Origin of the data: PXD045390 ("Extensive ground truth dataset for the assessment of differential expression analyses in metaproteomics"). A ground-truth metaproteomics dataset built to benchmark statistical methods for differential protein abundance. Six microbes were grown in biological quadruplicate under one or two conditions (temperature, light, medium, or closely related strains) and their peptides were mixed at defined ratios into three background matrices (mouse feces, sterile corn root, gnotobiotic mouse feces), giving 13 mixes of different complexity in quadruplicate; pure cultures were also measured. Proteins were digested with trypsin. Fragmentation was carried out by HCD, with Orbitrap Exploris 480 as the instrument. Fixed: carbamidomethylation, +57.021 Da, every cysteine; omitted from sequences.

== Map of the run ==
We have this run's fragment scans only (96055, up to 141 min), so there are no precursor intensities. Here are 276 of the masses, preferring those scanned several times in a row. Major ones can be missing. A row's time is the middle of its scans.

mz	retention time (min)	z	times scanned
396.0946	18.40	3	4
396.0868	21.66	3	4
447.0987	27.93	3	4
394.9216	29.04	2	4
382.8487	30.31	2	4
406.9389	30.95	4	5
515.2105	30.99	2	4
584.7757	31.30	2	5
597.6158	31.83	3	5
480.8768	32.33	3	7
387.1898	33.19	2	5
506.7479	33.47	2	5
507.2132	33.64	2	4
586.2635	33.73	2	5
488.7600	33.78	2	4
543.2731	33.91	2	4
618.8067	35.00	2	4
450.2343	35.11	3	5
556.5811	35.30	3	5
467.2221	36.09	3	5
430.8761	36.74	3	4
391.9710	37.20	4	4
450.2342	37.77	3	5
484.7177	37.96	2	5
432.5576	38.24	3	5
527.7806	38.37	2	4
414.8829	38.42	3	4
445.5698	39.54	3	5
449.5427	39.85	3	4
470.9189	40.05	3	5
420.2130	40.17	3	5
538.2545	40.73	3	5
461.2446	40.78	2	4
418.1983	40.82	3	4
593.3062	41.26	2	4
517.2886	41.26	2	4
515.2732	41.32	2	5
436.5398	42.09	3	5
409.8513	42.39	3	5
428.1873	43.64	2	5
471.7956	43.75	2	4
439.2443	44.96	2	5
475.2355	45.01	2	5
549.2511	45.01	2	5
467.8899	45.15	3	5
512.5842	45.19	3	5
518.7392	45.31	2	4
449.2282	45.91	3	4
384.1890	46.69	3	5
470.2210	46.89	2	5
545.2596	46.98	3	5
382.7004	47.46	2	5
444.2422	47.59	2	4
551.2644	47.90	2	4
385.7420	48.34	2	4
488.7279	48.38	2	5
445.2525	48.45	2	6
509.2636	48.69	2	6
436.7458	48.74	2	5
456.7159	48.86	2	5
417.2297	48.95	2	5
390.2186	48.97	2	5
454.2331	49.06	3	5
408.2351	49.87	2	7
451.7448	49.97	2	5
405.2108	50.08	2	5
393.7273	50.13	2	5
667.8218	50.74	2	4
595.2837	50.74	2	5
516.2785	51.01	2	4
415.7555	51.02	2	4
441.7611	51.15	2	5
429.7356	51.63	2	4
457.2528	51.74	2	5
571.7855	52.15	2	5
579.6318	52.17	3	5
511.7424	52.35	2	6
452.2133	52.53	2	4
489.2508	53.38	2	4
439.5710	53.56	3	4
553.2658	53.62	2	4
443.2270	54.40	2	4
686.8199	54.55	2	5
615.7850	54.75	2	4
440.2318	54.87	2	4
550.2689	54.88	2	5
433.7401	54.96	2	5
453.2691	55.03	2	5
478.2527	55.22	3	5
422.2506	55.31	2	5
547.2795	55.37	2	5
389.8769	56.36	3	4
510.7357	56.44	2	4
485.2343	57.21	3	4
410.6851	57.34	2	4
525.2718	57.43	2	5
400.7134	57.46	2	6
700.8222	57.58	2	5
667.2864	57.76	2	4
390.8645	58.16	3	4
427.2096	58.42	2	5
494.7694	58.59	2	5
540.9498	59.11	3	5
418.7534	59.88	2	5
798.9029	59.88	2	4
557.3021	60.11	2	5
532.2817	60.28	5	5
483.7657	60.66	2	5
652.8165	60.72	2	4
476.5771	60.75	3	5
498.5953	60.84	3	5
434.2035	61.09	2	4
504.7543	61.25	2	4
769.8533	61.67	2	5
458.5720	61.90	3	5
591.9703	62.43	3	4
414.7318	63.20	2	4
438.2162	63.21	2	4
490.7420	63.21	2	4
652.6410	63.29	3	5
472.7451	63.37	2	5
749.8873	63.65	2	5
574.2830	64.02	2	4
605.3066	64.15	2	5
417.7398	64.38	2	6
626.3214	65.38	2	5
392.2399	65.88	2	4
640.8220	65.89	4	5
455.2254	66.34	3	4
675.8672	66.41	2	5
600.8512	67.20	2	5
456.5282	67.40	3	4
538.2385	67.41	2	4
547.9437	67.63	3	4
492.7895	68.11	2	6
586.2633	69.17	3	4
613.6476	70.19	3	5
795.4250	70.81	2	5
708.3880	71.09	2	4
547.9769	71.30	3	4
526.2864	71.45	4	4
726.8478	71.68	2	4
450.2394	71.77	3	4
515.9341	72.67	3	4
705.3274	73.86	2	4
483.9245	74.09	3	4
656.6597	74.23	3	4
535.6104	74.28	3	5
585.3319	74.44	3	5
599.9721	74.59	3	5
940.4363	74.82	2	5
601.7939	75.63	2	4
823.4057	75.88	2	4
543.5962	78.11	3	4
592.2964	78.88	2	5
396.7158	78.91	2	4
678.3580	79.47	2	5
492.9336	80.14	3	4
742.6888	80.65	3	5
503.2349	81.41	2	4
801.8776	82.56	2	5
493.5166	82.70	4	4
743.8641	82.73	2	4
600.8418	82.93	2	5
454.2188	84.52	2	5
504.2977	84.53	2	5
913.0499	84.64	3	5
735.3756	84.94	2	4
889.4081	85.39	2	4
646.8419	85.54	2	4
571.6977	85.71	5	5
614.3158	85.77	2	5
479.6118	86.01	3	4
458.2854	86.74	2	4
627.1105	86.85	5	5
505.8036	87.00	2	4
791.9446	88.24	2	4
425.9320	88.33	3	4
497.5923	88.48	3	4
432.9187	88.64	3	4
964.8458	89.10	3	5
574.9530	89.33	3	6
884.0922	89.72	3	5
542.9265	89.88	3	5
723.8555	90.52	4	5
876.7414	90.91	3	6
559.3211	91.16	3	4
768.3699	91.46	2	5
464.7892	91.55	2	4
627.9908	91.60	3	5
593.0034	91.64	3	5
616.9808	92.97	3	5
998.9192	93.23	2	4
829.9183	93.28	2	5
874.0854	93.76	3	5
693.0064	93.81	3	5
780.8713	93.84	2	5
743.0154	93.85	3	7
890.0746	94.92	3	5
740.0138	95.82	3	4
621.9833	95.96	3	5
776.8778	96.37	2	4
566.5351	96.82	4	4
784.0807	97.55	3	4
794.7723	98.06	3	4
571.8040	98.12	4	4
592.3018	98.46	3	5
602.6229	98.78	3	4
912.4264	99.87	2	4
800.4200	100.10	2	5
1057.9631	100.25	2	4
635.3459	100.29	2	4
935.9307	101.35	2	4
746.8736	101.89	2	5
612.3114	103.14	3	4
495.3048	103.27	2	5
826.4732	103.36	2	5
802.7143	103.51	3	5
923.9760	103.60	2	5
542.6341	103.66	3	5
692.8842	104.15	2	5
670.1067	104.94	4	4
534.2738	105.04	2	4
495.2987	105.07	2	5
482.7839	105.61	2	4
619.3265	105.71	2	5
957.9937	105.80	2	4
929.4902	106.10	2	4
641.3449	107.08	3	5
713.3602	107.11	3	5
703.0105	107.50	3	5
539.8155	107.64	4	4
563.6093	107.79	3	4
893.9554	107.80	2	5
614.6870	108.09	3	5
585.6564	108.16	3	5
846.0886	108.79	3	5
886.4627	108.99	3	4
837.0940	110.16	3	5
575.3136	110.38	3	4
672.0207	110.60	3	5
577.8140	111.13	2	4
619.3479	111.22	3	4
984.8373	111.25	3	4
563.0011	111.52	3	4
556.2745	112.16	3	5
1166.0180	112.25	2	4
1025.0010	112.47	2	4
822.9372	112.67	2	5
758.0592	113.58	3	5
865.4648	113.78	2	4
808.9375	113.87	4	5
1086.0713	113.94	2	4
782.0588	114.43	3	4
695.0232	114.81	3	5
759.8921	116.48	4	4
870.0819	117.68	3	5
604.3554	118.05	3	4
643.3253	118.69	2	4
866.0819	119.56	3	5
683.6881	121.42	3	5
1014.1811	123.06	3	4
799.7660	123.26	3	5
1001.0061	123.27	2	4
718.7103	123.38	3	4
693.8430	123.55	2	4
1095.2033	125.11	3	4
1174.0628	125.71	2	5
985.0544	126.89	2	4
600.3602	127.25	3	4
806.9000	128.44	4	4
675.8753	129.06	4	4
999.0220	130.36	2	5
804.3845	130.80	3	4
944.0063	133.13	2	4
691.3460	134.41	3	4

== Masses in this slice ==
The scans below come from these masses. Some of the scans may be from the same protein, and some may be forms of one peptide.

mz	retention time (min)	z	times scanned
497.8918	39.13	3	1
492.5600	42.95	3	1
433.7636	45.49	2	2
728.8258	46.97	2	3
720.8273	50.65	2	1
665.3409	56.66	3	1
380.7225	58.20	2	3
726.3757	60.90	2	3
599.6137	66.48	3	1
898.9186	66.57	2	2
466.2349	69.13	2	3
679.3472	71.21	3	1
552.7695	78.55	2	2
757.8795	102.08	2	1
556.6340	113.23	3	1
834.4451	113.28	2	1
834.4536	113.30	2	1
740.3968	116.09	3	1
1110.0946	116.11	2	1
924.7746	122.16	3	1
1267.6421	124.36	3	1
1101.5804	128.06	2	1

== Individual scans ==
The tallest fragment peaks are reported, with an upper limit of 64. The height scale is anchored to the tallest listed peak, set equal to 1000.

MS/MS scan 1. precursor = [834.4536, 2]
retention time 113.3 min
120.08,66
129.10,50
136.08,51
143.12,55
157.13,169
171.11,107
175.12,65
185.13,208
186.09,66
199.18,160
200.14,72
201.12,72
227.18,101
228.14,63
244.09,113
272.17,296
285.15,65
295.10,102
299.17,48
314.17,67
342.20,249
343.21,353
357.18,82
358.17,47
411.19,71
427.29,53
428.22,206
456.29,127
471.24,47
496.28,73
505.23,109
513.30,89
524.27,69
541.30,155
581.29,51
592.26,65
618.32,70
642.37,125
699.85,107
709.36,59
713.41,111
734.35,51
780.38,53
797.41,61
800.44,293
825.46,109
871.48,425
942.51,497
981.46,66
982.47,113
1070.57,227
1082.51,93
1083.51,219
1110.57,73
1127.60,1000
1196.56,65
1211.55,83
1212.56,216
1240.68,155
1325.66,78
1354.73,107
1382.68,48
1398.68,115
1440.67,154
ID: ALENLGQAASAWLAPR
Estimated confidence: 0.90
Next best: none in contention
Source protein: Poly(3-hydroxyalkanoate) polymerase (PHA synthase) (phaC, Q1MHH7, Rhizobium johnstonii)
Assignments: y1 = 175.12 | y2 = 272.17 | y3 = 343.21 | y4 = 456.29 | y5 = 642.37 | y6 = 713.41 | y7 = 800.44 | y8 = 871.48 | y9 = 942.51 | y10 = 1070.57 | y11 = 1127.60 | y12 = 1240.68 | y13 = 1354.73 | b2 = 185.13 | b3 = 314.17 | b4 = 428.22 | b5 = 541.30 | b8 = 797.41 | y11-NH3 = 1110.57 | b4-NH3 = 411.19 | b5-NH3 = 524.27 | b6-NH3 = 581.29 | b7-NH3 = 709.36 | b8-NH3 = 780.38 | a2 = 157.13 | a5 = 513.30 | int(LG-CO) = 143.12 | int(LG) = 171.11 | int(GQ) = 186.09 | int(NL-CO) = 200.14 | int(NL) = 228.14 | int(EN) = 244.09 | int(NLG) = 285.15 | int(LGQ) = 299.17 | int(LEN) = 357.18 | int(QAAS) = 358.17
Likely also present: LLDIETFTDGEGISR, 2+, precursor 833.42. Ions: b2 = 227.18 | b3 = 342.20 | y6 = 618.32 | y9 = 981.46 | y10 = 1082.51 | y11 = 1211.55

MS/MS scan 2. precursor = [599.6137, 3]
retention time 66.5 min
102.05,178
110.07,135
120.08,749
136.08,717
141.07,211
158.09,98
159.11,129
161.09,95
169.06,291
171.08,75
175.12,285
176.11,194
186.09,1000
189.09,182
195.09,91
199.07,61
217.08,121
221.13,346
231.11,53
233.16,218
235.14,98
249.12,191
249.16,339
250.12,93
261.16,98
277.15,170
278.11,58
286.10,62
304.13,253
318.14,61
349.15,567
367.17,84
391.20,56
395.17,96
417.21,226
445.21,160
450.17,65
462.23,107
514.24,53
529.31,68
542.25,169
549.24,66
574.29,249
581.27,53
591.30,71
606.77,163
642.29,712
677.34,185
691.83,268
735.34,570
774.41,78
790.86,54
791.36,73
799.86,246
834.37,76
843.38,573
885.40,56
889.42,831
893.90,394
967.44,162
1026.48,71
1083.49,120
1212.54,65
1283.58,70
ID: YVAGDDETTASLGEAAAR
Estimated confidence: 0.60
Next best: none in contention
Source protein: Beta-ketoacyl-[acyl-carrier-protein] synthase III (fabH, Q1MIS6, Rhizobium johnstonii), if the peptide is right
Assignments: y1 = 175.12 | y6 = 574.29 | y8 = 774.41 | b4 = 391.20 | y1-NH3 = 158.09 | a2 = 235.14 | E immonium = 102.05 | Y immonium = 136.08
Likely also present: ANYLFTSESVAEGHPDKVCDR, 4+, precursor 599.53. Ions: b2 = 186.09 | b3 = 349.15 | y3 = 450.17 | b4 = 462.23 | y4 = 549.24 | y5 = 677.34 | y7 = 889.42 | y8 = 1026.48 | y9 = 1083.49 | y10 = 1212.54 | y11 = 1283.58

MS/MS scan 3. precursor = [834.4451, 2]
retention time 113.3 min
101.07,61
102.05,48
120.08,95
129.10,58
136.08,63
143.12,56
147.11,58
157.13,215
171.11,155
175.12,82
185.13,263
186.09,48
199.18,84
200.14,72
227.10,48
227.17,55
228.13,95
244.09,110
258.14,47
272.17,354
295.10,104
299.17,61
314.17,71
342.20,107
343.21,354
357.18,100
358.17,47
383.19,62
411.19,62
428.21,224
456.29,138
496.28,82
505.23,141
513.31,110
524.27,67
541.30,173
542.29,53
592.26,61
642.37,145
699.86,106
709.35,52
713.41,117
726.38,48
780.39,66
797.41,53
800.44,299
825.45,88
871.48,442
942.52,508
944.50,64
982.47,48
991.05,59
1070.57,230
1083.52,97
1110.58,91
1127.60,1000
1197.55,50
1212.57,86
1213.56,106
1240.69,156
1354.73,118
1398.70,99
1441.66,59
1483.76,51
The same precursor as scan 1 and at about the same time. Recurring here: that scan's y6, y7, y8, y9, y10, y11, y12 and y13.
ID: ALENLGQAASAWLAPR
Estimated confidence: 0.99
Next best: none in contention
Source protein: Poly(3-hydroxyalkanoate) polymerase (PHA synthase) (phaC, Q1MHH7, Rhizobium johnstonii)
Assignments: y1 = 175.12 | y2 = 272.17 | y3 = 343.21 | y4 = 456.29 | y5 = 642.37 | y6 = 713.41 | y7 = 800.44 | y8 = 871.48 | y9 = 942.52 | y10 = 1070.57 | y11 = 1127.60 | y12 = 1240.69 | y13 = 1354.73 | y14 = 1483.76 | b2 = 185.13 | b3 = 314.17 | b4 = 428.21 | b5 = 541.30 | b7 = 726.38 | b8 = 797.41 | y11-NH3 = 1110.58 | b4-NH3 = 411.19 | b5-NH3 = 524.27 | b7-NH3 = 709.35 | b8-NH3 = 780.39 | a2 = 157.13 | a5 = 513.31 | int(LG-CO) = 143.12 | int(LG) = 171.11 | int(GQ) = 186.09 | int(NL-CO) = 200.14 | int(NL) = 228.13 | int(EN) = 244.09 | int(LGQ) = 299.17 | int(LEN) = 357.18 | int(QAAS) = 358.17 | Q immonium = 101.07 | E immonium = 102.05

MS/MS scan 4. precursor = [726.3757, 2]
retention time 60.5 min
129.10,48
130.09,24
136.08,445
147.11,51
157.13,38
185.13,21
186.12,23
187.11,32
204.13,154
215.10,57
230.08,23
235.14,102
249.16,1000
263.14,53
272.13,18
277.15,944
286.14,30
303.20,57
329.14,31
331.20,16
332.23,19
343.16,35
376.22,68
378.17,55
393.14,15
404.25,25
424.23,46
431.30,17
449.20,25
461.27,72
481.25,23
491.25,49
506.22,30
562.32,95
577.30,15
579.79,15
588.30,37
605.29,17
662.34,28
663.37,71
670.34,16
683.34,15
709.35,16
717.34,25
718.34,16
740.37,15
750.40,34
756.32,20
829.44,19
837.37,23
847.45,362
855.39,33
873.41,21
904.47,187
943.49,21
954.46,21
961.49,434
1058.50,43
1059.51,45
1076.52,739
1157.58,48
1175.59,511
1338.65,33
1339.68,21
ID: LYVDGGPSTTGTVGK
Estimated confidence: 0.99
Next best: none in contention
Source protein: Beta-ketoacyl-[acyl-carrier-protein] synthase III (fabH, Q1MIS6, Rhizobium johnstonii)
Assignments: y1 = 147.11 | y2 = 204.13 | y3 = 303.20 | y4 = 404.25 | y5 = 461.27 | y6 = 562.32 | y7 = 663.37 | y8 = 750.40 | y9 = 847.45 | y9++ = 424.23 | y10 = 904.47 | y11 = 961.49 | y11++ = 481.25 | y12 = 1076.52 | y13 = 1175.59 | y13++ = 588.30 | y14 = 1338.65 | b2 = 277.15 | b3 = 376.22 | b4 = 491.25 | b6 = 605.29 | y1-H2O = 129.10 | y1-NH3 = 130.09 | y2-H2O = 186.12 | y2-NH3 = 187.11 | y9-H2O = 829.44 | y11-H2O = 943.49 | y13-H2O = 1157.58 | a2 = 249.16 | a6 = 577.30 | int(VD) = 215.10 | int(DGG) = 230.08 | int(YV-CO) = 235.14 | int(YV) = 263.14 | int(VDG) = 272.13 | int(PST) = 286.14 | int(VDGG) = 329.14 | int(GPST) = 343.16 | int(YVD) = 378.17 | Y immonium = 136.08

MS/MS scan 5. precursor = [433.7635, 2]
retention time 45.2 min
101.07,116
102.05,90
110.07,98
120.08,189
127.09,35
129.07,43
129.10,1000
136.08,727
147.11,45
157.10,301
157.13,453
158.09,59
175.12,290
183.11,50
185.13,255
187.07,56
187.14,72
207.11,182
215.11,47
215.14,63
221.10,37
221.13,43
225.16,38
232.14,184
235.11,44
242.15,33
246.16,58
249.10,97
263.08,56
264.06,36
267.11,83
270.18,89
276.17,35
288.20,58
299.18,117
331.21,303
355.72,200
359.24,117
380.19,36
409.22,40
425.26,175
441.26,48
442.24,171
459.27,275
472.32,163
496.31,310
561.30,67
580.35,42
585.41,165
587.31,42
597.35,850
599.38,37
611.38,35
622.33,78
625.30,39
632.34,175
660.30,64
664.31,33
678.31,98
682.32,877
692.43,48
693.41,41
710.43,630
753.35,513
ID: GVLTAHLR
Estimated confidence: 0.98
Next best: none in contention
Source protein: Beta-ketoacyl-[acyl-carrier-protein] synthase III (fabH, Q1MIS6, Rhizobium johnstonii)
Assignments: y1 = 175.12 | y2 = 288.20 | y3 = 425.26 | y5 = 597.35 | y5++ = 299.18 | y6 = 710.43 | y6++ = 355.72 | b2 = 157.10 | b3 = 270.18 | y1-NH3 = 158.09 | a2 = 129.10 | H immonium = 110.07
Likely also present: LAGESFSR, 2+, precursor 433.72. Ions: b2 = 185.13 | b3 = 242.15 | y3 = 409.22 | y5 = 625.30 | y6 = 682.32 | y7 = 753.35

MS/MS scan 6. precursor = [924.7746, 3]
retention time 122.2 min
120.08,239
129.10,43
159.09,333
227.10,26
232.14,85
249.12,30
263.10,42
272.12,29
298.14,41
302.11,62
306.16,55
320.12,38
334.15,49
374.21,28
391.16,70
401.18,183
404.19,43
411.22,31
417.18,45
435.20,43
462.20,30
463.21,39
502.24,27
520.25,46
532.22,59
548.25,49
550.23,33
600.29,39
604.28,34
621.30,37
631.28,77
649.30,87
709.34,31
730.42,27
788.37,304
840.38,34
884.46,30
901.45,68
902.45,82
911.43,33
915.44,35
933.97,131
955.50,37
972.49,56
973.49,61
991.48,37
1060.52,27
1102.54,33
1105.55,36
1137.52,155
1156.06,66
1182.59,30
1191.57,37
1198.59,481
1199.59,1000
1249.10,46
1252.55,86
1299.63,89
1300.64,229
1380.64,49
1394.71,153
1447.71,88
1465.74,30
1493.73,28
ID: AGFDATDLDPYLLKDPEAMAMNFAR
Estimated confidence: 0.99
Next best: none in contention
Source protein: Poly(3-hydroxyalkanoate) polymerase (PHA synthase) (phaC, Q1MHH7, Rhizobium johnstonii)
Assignments: y6 = 709.34 | y7 = 840.38 | y8 = 911.43 | y10 = 1137.52 | y11 = 1252.55 | y12 = 1380.64 | y13 = 1493.73 | y16++ = 933.97 | y17++ = 991.48 | y19++ = 1105.55 | y20++ = 1156.06 | y21++ = 1191.57 | y22++ = 1249.10 | b4 = 391.16 | b5 = 462.20 | y21-H2O++ = 1182.59 | F immonium = 120.08
Likely also present: VDWFTPEALPTWGDGR, 2+, precursor 923.94. Ions: y2 = 232.14 | b3 = 401.18 | y4 = 404.19 | b4 = 548.25 | b5 = 649.30 | y7 = 788.37 | y8 = 901.45 | y9 = 972.49 | y11 = 1198.59 | y12 = 1299.63

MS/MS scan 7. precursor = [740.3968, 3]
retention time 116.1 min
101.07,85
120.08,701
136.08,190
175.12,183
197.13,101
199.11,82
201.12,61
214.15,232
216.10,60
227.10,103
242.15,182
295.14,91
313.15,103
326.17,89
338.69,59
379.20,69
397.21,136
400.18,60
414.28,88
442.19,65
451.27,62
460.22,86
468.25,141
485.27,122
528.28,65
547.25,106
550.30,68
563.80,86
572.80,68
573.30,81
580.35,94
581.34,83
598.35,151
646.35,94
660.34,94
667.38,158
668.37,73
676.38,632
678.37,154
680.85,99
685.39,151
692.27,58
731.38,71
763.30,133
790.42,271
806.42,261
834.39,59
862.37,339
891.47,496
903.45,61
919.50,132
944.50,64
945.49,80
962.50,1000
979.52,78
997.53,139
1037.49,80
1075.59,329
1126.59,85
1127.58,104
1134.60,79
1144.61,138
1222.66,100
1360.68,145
ID: QITAALSPTNFIATNPQLYR
Estimated confidence: 0.99
Next best: none in contention
Source protein: Poly(3-hydroxyalkanoate) polymerase (PHA synthase) (phaC, Q1MHH7, Rhizobium johnstonii)
Assignments: y1 = 175.12 | y3 = 451.27 | y5 = 676.38 | y5++ = 338.69 | y6 = 790.42 | y7 = 891.47 | y8 = 962.50 | y9 = 1075.59 | y10 = 1222.66 | b2 = 242.15 | b5 = 485.27 | b6 = 598.35 | b7 = 685.39 | b10 = 997.53 | y11-NH3++ = 660.34 | b3-NH3 = 326.17 | b4-NH3 = 397.21 | b5-NH3 = 468.25 | b6-H2O = 580.35 | b7-H2O = 667.38 | b10-H2O = 979.52 | b11-H2O = 1126.59 | b11-NH3 = 1127.58 | a1 = 101.07 | a2 = 214.15 | int(PT) = 199.11 | int(LS) = 201.12 | int(TN) = 216.10 | int(PTN-H2O) = 295.14 | int(PTN) = 313.15 | int(SPTN) = 400.18 | int(PTNF) = 460.22 | int(PTNFI) = 573.30 | F immonium = 120.08 | Y immonium = 136.08

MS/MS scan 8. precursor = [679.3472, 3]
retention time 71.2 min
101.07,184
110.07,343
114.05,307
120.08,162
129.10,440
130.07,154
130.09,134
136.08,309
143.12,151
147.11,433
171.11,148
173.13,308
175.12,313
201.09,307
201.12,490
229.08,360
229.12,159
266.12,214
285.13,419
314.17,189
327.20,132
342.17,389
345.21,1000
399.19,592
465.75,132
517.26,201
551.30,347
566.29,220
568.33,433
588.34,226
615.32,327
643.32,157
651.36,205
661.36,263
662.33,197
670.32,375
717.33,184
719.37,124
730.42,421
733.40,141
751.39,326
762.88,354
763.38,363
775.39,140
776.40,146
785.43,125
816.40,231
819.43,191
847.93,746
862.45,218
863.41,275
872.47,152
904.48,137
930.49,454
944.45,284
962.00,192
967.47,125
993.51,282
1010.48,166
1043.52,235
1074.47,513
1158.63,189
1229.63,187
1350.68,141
ID: [Acetyl]-ADLGISHAHVNQYGSVPTK
Estimated confidence: 0.99
Next best: none in contention
Source protein: Transmembrane protein (RL4646, Q1MAB0, Rhizobium johnstonii)
Assignments: y1 = 147.11 | y3 = 345.21 | y6 = 588.34 | y7 = 751.39 | y9 = 993.51 | y11 = 1229.63 | y11++ = 615.32 | y13++ = 719.37 | y14++ = 762.88 | y15++ = 819.43 | y16++ = 847.93 | y17++ = 904.48 | y18++ = 962.00 | b1 = 114.05 | b2 = 229.08 | b3 = 342.17 | b4 = 399.19 | b9 = 944.45 | b10 = 1043.52 | b12++ = 643.32 | y1-H2O = 129.10 | y1-NH3 = 130.09 | y3-H2O = 327.20 | y7-H2O = 733.40 | y8-NH3 = 862.45 | a2 = 201.09 | a3 = 314.17 | int(LG-CO) = 143.12 | int(LG) = 171.11 | int(IS-CO) = 173.13 | int(IS) = 201.12 | int(DL) = 229.12 | Q immonium = 101.07 | H immonium = 110.07 | Y immonium = 136.08 | y14++ isotope = 763.38

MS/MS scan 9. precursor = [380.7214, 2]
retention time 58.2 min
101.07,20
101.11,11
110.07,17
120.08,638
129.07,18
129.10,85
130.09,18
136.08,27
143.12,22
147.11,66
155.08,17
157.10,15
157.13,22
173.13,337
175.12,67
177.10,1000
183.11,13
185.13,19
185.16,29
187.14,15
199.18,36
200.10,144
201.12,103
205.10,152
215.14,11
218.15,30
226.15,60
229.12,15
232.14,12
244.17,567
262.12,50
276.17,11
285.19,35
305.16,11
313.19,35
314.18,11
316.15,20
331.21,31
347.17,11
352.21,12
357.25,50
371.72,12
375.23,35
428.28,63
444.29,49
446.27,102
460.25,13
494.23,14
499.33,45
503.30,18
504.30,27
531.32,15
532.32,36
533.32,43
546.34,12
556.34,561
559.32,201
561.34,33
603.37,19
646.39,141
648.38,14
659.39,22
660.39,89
ID: GFGAALPK
Estimated confidence: 0.99
Next best: none in contention
Source protein: Beta-ketoacyl-[acyl-carrier-protein] synthase III (fabH, Q1MIS6, Rhizobium johnstonii)
Assignments: y1 = 147.11 | y2 = 244.17 | y3 = 357.25 | y4 = 428.28 | y6 = 556.34 | y7++ = 352.21 | b2 = 205.10 | b3 = 262.12 | y1-H2O = 129.10 | y1-NH3 = 130.09 | y2-H2O = 226.15 | a2 = 177.10 | int(GA-CO) = 101.07 | int(GA) = 129.07 | int(AL-CO) = 157.13 | int(AL) = 185.13 | int(GAA) = 200.10 | int(GAAL) = 313.19 | K immonium = 101.11 | F immonium = 120.08

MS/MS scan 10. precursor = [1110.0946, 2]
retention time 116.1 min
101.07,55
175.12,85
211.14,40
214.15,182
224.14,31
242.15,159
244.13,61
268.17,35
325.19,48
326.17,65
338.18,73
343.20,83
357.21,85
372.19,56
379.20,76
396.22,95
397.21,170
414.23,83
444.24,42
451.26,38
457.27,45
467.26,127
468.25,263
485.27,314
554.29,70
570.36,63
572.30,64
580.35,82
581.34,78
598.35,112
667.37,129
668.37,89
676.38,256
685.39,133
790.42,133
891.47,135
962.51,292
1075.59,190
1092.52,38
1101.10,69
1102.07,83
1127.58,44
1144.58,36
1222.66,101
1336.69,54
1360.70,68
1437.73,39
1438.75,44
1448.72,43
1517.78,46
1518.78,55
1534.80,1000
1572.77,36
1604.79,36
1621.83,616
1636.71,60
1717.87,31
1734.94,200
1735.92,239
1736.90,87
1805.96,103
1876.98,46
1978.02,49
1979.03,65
Same neutral mass as scan 7, at another charge and at about the same time. Shared peaks include scan 7's y1, y3, y5, y6, y7, y8, y9 and y10.
ID: QITAALSPTNFIATNPQLYR
Estimated confidence: 0.99
Next best: none in contention
Source protein: Poly(3-hydroxyalkanoate) polymerase (PHA synthase) (phaC, Q1MHH7, Rhizobium johnstonii)
Assignments: y1 = 175.12 | y2 = 338.18 | y3 = 451.26 | y5 = 676.38 | y6 = 790.42 | y7 = 891.47 | y8 = 962.51 | y9 = 1075.59 | y10 = 1222.66 | y11 = 1336.69 | y12 = 1437.73 | y13 = 1534.80 | y14 = 1621.83 | y15 = 1734.94 | y16 = 1805.96 | y17 = 1876.98 | y18 = 1978.02 | b2 = 242.15 | b3 = 343.20 | b4 = 414.23 | b5 = 485.27 | b6 = 598.35 | b7 = 685.39 | b11 = 1144.58 | y13-NH3 = 1517.78 | y14-NH3 = 1604.79 | y15-NH3 = 1717.87 | b2-H2O = 224.14 | b3-H2O = 325.19 | b3-NH3 = 326.17 | b4-H2O = 396.22 | b4-NH3 = 397.21 | b5-H2O = 467.26 | b5-NH3 = 468.25 | b6-H2O = 580.35 | b6-NH3 = 581.34 | b7-H2O = 667.37 | b7-NH3 = 668.37 | b11-NH3 = 1127.58 | a1 = 101.07 | a2 = 214.15 | a5 = 457.27 | a6 = 570.36 | precursor-H2O++ = 1101.10 | int(TAA) = 244.13 | int(ITAA) = 357.21 | y13-NH3 isotope = 1518.78 | y18 isotope = 1979.03

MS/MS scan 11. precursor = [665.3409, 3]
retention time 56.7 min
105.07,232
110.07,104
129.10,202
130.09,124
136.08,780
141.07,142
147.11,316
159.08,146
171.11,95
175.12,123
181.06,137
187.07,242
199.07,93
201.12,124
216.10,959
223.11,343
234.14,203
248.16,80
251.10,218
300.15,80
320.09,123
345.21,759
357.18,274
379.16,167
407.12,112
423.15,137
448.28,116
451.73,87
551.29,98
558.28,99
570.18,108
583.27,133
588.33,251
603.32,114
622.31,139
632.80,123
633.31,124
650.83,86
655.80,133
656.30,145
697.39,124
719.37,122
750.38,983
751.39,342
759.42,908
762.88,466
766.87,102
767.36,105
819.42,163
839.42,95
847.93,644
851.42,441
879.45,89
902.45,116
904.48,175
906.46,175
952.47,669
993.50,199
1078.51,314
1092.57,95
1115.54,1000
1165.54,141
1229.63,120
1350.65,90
Relative to scan 8, this peptide measures about 42.02 Da lighter. Shared peaks include scan 8's y7, y9, y11, y13++, y14++, y15++, y16++ and y17++. Moved by the same mass, divided by the ion's charge: that scan's b3 to 300.15, b4 to 357.18, b9 to 902.45, b12++ to 622.31.
ID: ADLGISHAHVNQYGSVPTK
Estimated confidence: 0.99
Next best: none in contention
Source protein: Transmembrane protein (RL4646, Q1MAB0, Rhizobium johnstonii)
Assignments: y1 = 147.11 | y2 = 248.16 | y3 = 345.21 | y6 = 588.33 | y7 = 751.39 | y8 = 879.45 | y9 = 993.50 | y10 = 1092.57 | y11 = 1229.63 | y12++ = 650.83 | y13++ = 719.37 | y14++ = 762.88 | y15++ = 819.42 | y16++ = 847.93 | y17++ = 904.48 | y17+++ = 603.32 | b2 = 187.07 | b3 = 300.15 | b4 = 357.18 | b9 = 902.45 | b9++ = 451.73 | b11++ = 558.28 | b12++ = 622.31 | y1-H2O = 129.10 | y1-NH3 = 130.09 | y16-NH3++ = 839.42 | b15-H2O++ = 766.87 | b15-NH3++ = 767.36 | a2 = 159.08 | int(LG) = 171.11 | int(IS) = 201.12 | H immonium = 110.07 | Y immonium = 136.08
Likely also present: YSGDM[Oxidation]PVDTLSK, 2+, precursor 664.80. Ions: y2 = 234.14 | b2 = 251.10 | b4 = 423.15 | y4 = 448.28 | b5 = 570.18 | y7 = 759.42 | y8 = 906.46 | y10 = 1078.51 | y11 = 1165.54

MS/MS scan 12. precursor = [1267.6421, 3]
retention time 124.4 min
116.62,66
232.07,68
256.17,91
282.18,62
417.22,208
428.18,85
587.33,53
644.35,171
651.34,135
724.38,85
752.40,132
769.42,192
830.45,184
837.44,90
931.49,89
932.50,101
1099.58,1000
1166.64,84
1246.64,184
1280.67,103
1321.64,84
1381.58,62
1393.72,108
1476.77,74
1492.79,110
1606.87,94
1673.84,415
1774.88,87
ID: AALANGGLTPADIDLVICATSTPDNTFPATSVNIQNR at M+2
Estimated confidence: 0.90
Next best: none in contention
Source protein: Beta-ketoacyl-[acyl-carrier-protein] synthase III (fabH, Q1MIS6, Rhizobium johnstonii)
Assignments: y3 = 417.22 | y5 = 644.35 | y7 = 830.45 | y8 = 931.49 | y10 = 1099.58 | y11 = 1246.64 | y15 = 1673.84 | y16 = 1774.88 | b3 = 256.17 | b9 = 769.42 | b15 = 1393.72 | b16 = 1492.79 | b8-NH3 = 651.34 | b9-NH3 = 752.40 | int(CA) = 232.07 | int(TPDN) = 428.18 | y8 isotope = 932.50

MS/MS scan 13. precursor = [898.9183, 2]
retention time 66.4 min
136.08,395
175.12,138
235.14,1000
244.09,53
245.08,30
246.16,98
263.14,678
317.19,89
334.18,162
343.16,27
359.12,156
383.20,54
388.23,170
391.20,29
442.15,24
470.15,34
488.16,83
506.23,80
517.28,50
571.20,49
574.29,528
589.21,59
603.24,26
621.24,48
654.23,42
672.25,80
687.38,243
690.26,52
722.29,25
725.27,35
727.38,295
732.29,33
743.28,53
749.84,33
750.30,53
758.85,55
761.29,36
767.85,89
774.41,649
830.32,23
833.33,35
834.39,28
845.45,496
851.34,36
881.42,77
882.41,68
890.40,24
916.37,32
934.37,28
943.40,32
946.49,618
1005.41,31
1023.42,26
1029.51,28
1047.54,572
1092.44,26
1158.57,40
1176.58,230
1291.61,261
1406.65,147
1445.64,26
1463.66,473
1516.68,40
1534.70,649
ID: YVAGDDETTASLGEAAAR
Estimated confidence: 0.99
Next best: none in contention
Source protein: Beta-ketoacyl-[acyl-carrier-protein] synthase III (fabH, Q1MIS6, Rhizobium johnstonii)
Assignments: y1 = 175.12 | y2 = 246.16 | y3 = 317.19 | y4 = 388.23 | y5 = 517.28 | y6 = 574.29 | y7 = 687.38 | y8 = 774.41 | y9 = 845.45 | y10 = 946.49 | y11 = 1047.54 | y12 = 1176.58 | y13 = 1291.61 | y14 = 1406.65 | y15 = 1463.66 | y16 = 1534.70 | y16++ = 767.85 | b2 = 263.14 | b3 = 334.18 | b4 = 391.20 | b5 = 506.23 | b7 = 750.30 | b8 = 851.34 | b10 = 1023.42 | y12-H2O = 1158.57 | y15-H2O = 1445.64 | y16-H2O = 1516.68 | y16-H2O++ = 758.85 | b6-H2O = 603.24 | b7-H2O = 732.29 | b8-H2O = 833.33 | b10-H2O = 1005.41 | b11-H2O = 1092.44 | a2 = 235.14 | precursor-NH3++ = 890.40 | int(AGD) = 244.09 | int(DE) = 245.08 | int(VAGD) = 343.16 | int(AGDD) = 359.12 | Y immonium = 136.08

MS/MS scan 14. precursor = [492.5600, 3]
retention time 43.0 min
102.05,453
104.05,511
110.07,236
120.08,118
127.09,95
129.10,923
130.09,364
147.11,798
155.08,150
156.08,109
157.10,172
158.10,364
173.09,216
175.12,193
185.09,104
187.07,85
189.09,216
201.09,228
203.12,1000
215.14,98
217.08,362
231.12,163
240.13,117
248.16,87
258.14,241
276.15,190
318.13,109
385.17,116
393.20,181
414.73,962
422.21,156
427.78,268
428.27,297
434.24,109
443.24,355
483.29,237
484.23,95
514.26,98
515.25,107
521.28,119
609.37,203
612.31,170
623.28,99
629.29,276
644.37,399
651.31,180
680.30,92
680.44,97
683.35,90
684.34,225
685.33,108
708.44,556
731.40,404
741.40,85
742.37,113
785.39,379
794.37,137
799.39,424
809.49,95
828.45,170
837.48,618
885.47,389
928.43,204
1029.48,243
ID: MVSETEGLDEHTK
Estimated confidence: 0.99
Next best: none in contention
Source protein: Poly(3-hydroxyalkanoate) polymerase (PHA synthase) (phaC, Q1MHH7, Rhizobium johnstonii)
Assignments: y1 = 147.11 | y2 = 248.16 | y4 = 514.26 | y5 = 629.29 | y6 = 742.37 | y7 = 799.39 | y8 = 928.43 | y9 = 1029.48 | y9++ = 515.25 | y11++ = 623.28 | b2 = 231.12 | y1-H2O = 129.10 | y1-NH3 = 130.09 | a2 = 203.12 | int(SET) = 318.13 | E immonium = 102.05 | M immonium = 104.05 | H immonium = 110.07

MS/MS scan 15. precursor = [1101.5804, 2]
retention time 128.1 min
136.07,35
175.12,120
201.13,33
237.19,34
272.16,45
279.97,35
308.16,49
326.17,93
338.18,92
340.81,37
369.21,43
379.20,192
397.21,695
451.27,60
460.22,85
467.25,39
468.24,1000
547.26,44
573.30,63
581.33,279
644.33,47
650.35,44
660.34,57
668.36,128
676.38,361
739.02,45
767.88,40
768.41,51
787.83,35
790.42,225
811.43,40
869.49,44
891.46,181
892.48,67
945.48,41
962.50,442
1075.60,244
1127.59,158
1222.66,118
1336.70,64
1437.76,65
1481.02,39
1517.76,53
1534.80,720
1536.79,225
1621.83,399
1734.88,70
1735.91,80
Against scan 7, this peptide measures about 17.02 Da lighter. The peaks in common include that scan's y1, y3, y5, y6, y7, y8, y9 and y10. Moved by the same mass: that scan's b5 to 468.24, b6 to 581.33, b7 to 668.36.
ID: [Gln->pyro-Glu]-QITAALSPTNFIATNPQLYR
Estimated confidence: 0.99
Next best: none in contention
Source protein: Poly(3-hydroxyalkanoate) polymerase (PHA synthase) (phaC, Q1MHH7, Rhizobium johnstonii)
Assignments: y1 = 175.12 | y2 = 338.18 | y3 = 451.27 | y5 = 676.38 | y6 = 790.42 | y7 = 891.46 | y8 = 962.50 | y9 = 1075.60 | y10 = 1222.66 | y11 = 1336.70 | y12 = 1437.76 | y13 = 1534.80 | y14 = 1621.83 | y14++ = 811.43 | b3 = 326.17 | b4 = 397.21 | b5 = 468.24 | b6 = 581.33 | b7 = 668.36 | y8-NH3 = 945.48 | y11-NH3++ = 660.34 | y13-NH3 = 1517.76 | b3-H2O = 308.16 | b4-H2O = 379.20 | b7-H2O = 650.35 | a4 = 369.21 | int(LS) = 201.13 | int(ALS) = 272.16 | int(PTNF) = 460.22 | int(PTNFI) = 573.30 | Y immonium = 136.07

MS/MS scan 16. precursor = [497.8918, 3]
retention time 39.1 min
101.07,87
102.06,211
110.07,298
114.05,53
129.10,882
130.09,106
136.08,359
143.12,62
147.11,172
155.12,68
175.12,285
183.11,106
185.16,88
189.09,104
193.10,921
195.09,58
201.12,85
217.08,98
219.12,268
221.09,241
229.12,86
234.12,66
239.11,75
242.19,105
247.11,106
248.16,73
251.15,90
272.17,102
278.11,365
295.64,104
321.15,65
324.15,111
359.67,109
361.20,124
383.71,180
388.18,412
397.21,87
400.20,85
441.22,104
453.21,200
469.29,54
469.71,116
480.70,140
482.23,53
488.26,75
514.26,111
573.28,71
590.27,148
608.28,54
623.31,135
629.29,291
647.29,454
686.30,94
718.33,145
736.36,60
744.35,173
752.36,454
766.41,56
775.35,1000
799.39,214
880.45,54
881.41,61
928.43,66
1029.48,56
Compared with scan 14, the neutral mass is about 16.00 Da heavier. Shared peaks include scan 14's y1, y2, y4, y5, y7 and y9. Moved by the same mass: that scan's b2 to 247.11.
ID: M[Oxidation]VSETEGLDEHTK
Estimated confidence: 0.99
Next best: none in contention
Source protein: Poly(3-hydroxyalkanoate) polymerase (PHA synthase) (phaC, Q1MHH7, Rhizobium johnstonii)
Assignments: y1 = 147.11 | y2 = 248.16 | y4 = 514.26 | y5 = 629.29 | y7 = 799.39 | y7++ = 400.20 | y9 = 1029.48 | b2 = 247.11 | y1-H2O = 129.10 | y1-NH3 = 130.09 | b2-CH4SO = 183.11 | b7-CH4SO = 686.30 | a2 = 219.12 | E immonium = 102.06 | H immonium = 110.07

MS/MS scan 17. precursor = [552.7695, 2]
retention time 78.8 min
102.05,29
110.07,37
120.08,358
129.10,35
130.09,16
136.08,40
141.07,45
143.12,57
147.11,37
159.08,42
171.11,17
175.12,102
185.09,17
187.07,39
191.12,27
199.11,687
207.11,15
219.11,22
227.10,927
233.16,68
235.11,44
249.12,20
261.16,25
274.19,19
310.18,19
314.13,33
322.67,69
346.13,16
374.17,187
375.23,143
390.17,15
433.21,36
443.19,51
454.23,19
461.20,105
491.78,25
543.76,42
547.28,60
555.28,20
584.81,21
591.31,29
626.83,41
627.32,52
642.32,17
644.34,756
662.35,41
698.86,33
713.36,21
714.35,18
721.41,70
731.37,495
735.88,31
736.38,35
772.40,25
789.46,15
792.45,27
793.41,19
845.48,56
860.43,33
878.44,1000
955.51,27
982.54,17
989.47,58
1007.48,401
ID: no confident match

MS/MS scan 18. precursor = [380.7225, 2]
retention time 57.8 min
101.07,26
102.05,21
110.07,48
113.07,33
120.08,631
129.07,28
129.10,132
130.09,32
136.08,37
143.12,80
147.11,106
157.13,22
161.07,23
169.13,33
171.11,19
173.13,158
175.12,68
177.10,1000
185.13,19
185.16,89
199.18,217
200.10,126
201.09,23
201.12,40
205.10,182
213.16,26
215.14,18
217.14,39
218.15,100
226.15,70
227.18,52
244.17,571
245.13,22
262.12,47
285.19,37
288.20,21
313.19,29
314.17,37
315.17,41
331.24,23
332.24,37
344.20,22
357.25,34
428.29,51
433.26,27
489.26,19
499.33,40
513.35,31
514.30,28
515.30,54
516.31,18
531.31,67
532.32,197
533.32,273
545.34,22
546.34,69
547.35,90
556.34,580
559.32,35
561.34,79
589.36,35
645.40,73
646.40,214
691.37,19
Same precursor as scan 9 and at about the same time. Recurring here: that scan's b2, b3, y1, y2, y3, y4 and y6.
ID: GFGAALPK
Estimated confidence: 0.98
Next best: none in contention
Source protein: Beta-ketoacyl-[acyl-carrier-protein] synthase III (fabH, Q1MIS6, Rhizobium johnstonii)
Assignments: y1 = 147.11 | y2 = 244.17 | y3 = 357.25 | y4 = 428.29 | y6 = 556.34 | b2 = 205.10 | b3 = 262.12 | y1-H2O = 129.10 | y1-NH3 = 130.09 | y2-H2O = 226.15 | a2 = 177.10 | int(GA-CO) = 101.07 | int(GA) = 129.07 | int(AL-CO) = 157.13 | int(AL) = 185.13 | int(GAA) = 200.10 | int(GAAL) = 313.19 | F immonium = 120.08

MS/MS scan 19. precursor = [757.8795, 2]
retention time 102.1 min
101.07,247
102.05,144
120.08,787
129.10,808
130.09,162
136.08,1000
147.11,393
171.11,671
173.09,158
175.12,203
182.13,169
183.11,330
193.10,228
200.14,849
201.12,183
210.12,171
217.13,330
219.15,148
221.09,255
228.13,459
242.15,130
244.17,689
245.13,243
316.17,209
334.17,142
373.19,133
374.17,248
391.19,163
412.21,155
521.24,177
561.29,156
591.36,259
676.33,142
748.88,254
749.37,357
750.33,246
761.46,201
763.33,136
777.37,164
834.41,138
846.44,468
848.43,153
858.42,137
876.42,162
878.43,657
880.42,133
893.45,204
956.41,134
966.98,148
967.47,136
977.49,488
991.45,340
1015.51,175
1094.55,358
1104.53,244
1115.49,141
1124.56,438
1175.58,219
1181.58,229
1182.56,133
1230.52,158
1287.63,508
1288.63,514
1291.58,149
ID: QVYFVTTDWVEK
Estimated confidence: 0.99
Next best: none in contention
Source protein: Poly(3-hydroxyalkanoate) polymerase (PHA synthase) (phaC, Q1MHH7, Rhizobium johnstonii)
Assignments: y1 = 147.11 | y5 = 676.33 | y7 = 878.43 | y8 = 977.49 | y9 = 1124.56 | y10 = 1287.63 | b2 = 228.13 | b3 = 391.19 | y1-H2O = 129.10 | y1-NH3 = 130.09 | b2-H2O = 210.12 | b3-H2O = 373.19 | b3-NH3 = 374.17 | b4-NH3 = 521.24 | a1 = 101.07 | a2 = 200.14 | precursor-H2O++ = 748.88 | precursor-NH3++ = 749.37 | int(VT-H2O) = 183.11 | int(VT) = 201.12 | E immonium = 102.05 | F immonium = 120.08 | Y immonium = 136.08 | y10 isotope = 1288.63

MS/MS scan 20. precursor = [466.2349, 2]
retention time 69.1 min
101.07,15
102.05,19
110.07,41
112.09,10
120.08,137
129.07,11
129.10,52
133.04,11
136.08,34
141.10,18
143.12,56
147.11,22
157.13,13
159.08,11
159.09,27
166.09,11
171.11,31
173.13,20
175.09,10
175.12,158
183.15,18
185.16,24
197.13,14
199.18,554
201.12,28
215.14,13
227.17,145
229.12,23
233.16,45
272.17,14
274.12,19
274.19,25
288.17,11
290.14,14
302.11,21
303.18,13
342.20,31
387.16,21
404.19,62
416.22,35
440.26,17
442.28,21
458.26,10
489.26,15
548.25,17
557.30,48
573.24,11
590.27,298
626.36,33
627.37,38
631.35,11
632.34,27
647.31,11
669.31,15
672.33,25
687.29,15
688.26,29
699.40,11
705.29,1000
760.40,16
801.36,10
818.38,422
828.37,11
ID: ILDWNDR
Estimated confidence: 0.98
Next best: none in contention
Source protein: Beta-ketoacyl-[acyl-carrier-protein] synthase III (fabH, Q1MIS6, Rhizobium johnstonii)
Assignments: y1 = 175.12 | y2 = 290.14 | y3 = 404.19 | y4 = 590.27 | y5 = 705.29 | y6 = 818.38 | b2 = 227.17 | b3 = 342.20 | y3-NH3 = 387.16 | y4-NH3 = 573.24 | y5-H2O = 687.29 | y5-NH3 = 688.26 | y6-NH3 = 801.36 | a2 = 199.18 | int(LD-CO) = 201.12 | int(LD) = 229.12 | int(DW-CO) = 274.12 | int(DW) = 302.11 | R-NH3 immonium = 112.09 | W immonium = 159.09

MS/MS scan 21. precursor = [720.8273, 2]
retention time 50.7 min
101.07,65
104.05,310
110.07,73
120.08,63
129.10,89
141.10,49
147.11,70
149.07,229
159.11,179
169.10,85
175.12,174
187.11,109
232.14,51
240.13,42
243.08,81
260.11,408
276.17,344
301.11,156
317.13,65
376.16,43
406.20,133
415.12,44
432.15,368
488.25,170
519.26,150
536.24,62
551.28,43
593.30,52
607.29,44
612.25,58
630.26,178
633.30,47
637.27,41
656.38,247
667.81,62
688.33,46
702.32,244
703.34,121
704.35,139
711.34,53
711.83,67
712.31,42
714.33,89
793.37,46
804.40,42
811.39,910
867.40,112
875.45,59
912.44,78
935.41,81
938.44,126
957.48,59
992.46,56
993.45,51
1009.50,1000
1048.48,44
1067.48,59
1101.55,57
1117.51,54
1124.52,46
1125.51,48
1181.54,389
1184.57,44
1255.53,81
ID: MQGDPTPPEPDTR
Estimated confidence: 0.99
Next best: none in contention
Source protein: Poly(3-hydroxyalkanoate) polymerase (PHA synthase) (phaC, Q1MHH7, Rhizobium johnstonii)
Assignments: y1 = 175.12 | y2 = 276.17 | y4 = 488.25 | y6 = 714.33 | y7 = 811.39 | y7++ = 406.20 | y8 = 912.44 | y9 = 1009.50 | y10 = 1124.52 | y11 = 1181.54 | b2 = 260.11 | b3 = 317.13 | b4 = 432.15 | b6 = 630.26 | y7-H2O = 793.37 | y9-NH3 = 992.46 | b2-NH3 = 243.08 | b4-NH3 = 415.12 | b6-H2O = 612.25 | precursor-H2O++ = 711.83 | precursor-NH3++ = 712.31 | int(QGD) = 301.11 | int(PPEPD) = 536.24 | Q immonium = 101.07 | M immonium = 104.05 | y10 isotope = 1125.51
Likely also present: SVSTEAYANPQM[Oxidation]K, 2+, precursor 721.33. Ions: y1 = 147.11 | b2 = 187.11 | y4 = 519.26 | y5 = 633.30 | y7 = 867.40 | y8 = 938.44 | y9 = 1067.48

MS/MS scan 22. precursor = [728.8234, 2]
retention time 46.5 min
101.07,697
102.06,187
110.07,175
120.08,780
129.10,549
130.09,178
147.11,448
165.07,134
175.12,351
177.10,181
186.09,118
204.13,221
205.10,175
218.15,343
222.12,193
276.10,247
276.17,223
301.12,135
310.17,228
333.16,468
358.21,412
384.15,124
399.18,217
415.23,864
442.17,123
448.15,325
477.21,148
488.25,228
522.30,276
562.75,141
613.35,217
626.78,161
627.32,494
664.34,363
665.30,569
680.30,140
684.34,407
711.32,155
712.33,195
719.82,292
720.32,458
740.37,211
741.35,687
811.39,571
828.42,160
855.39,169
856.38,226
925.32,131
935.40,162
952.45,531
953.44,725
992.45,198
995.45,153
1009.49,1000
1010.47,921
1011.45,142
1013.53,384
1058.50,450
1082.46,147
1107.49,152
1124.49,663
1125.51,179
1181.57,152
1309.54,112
Relative to scan 21, this peptide measures about 15.99 Da heavier. Recurring here: that scan's y1, y2, y4, y7 and y9. Shifted by that mass: that scan's b2 to 276.10, b4 to 448.15.
ID: M[Oxidation]QGDPTPPEPDTR
Estimated confidence: 0.99
Next best: none in contention
Source protein: Poly(3-hydroxyalkanoate) polymerase (PHA synthase) (phaC, Q1MHH7, Rhizobium johnstonii)
Assignments: y1 = 175.12 | y2 = 276.17 | y4 = 488.25 | y7 = 811.39 | y9 = 1009.49 | b2 = 276.10 | b4 = 448.15 | y10-NH3 = 1107.49 | b4-CH4SO = 384.15 | precursor-H2O++ = 719.82 | Q immonium = 101.07 | E immonium = 102.06 | precursor-H2O++ isotope = 720.32

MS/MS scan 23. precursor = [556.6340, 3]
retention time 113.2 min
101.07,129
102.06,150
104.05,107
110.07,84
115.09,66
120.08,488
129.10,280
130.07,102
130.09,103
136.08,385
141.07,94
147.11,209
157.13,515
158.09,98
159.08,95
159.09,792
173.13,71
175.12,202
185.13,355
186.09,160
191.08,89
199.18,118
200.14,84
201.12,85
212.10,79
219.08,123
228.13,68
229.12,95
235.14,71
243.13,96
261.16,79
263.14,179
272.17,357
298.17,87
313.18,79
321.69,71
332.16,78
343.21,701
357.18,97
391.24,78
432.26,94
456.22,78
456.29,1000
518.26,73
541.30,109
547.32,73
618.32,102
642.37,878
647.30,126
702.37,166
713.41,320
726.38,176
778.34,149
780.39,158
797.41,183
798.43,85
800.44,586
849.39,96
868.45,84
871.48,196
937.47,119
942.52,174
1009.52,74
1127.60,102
Same neutral mass as scan 3, in a different charge state and at about the same time. The peaks in common include scan 3's y3, y4, y5, y6, y7, y8, y9 and y11.
ID: ALENLGQAASAWLAPR
Estimated confidence: 0.99
Next best: none in contention
Source protein: Poly(3-hydroxyalkanoate) polymerase (PHA synthase) (phaC, Q1MHH7, Rhizobium johnstonii)
Assignments: y1 = 175.12 | y2 = 272.17 | y3 = 343.21 | y4 = 456.29 | y5 = 642.37 | y5++ = 321.69 | y6 = 713.41 | y7 = 800.44 | y8 = 871.48 | y9 = 942.52 | y11 = 1127.60 | b2 = 185.13 | b5 = 541.30 | b7 = 726.38 | b8 = 797.41 | b9 = 868.45 | y1-NH3 = 158.09 | y5-NH3++ = 313.18 | b8-NH3 = 780.39 | b10-H2O = 937.47 | a2 = 157.13 | int(AS-H2O) = 141.07 | int(AS) = 159.08 | int(NL-CO) = 200.14 | int(NL) = 228.13 | int(LE) = 243.13 | int(LEN) = 357.18 | Q immonium = 101.07 | E immonium = 102.06 | W immonium = 159.09
Likely also present: NAVSVYALAMEAADGGK, 3+, precursor 556.27. Ions: y1 = 147.11 | b2 = 186.09 | y3 = 261.16 | y6 = 518.26 | y7 = 647.30 | y8 = 778.34

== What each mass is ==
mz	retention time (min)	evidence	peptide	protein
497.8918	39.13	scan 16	M[Oxidation]VSETEGLDEHTK	phaC
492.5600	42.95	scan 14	MVSETEGLDEHTK	phaC
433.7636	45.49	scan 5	GVLTAHLR	fabH
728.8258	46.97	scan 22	M[Oxidation]QGDPTPPEPDTR	phaC
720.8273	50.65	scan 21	MQGDPTPPEPDTR	phaC
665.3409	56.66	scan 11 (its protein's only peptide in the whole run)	ADLGISHAHVNQYGSVPTK	Transmembrane protein (Q1MAB0) (rests on one peptide)
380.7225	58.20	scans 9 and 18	GFGAALPK	fabH
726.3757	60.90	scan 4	LYVDGGPSTTGTVGK	fabH
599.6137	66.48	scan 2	YVAGDDETTASLGEAAAR (uncertain)	fabH, if the peptide is right
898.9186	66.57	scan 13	YVAGDDETTASLGEAAAR	fabH
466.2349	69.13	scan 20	ILDWNDR	fabH
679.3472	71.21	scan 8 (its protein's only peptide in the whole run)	[Acetyl]-ADLGISHAHVNQYGSVPTK	Transmembrane protein (Q1MAB0) (rests on one peptide)
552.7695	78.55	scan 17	unassigned	-
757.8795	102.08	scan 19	QVYFVTTDWVEK	phaC
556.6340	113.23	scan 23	ALENLGQAASAWLAPR	phaC
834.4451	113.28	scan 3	ALENLGQAASAWLAPR	phaC
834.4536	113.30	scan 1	ALENLGQAASAWLAPR	phaC
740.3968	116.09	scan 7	QITAALSPTNFIATNPQLYR	phaC
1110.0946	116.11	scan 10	QITAALSPTNFIATNPQLYR	phaC
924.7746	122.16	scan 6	AGFDATDLDPYLLKDPEAMAMNFAR	phaC
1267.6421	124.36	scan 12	AALANGGLTPADIDLVICATSTPDNTFPATSVNIQNR at M+2	fabH
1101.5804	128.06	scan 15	[Gln->pyro-Glu]-QITAALSPTNFIATNPQLYR	phaC

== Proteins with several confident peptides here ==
- Scans 1, 3, 6, 7, 10, 14, 15, 16, 19, 21, 22 and 23: 6 peptides of Poly(3-hydroxyalkanoate) polymerase (PHA synthase) (phaC, Q1MHH7, Rhizobium johnstonii). These scans cover residues 28-68, 124-136, 157-181 and 190-209 of its 626 residues.
- Scans 4, 5, 9, 12, 13, 18 and 20: 6 peptides of Beta-ketoacyl-[acyl-carrier-protein] synthase III (fabH, Q1MIS6, Rhizobium johnstonii). These scans cover residues 8-15, 44-98, 146-152, 180-187 and 196-210 of its 323 residues. Scan 2 may belong here too.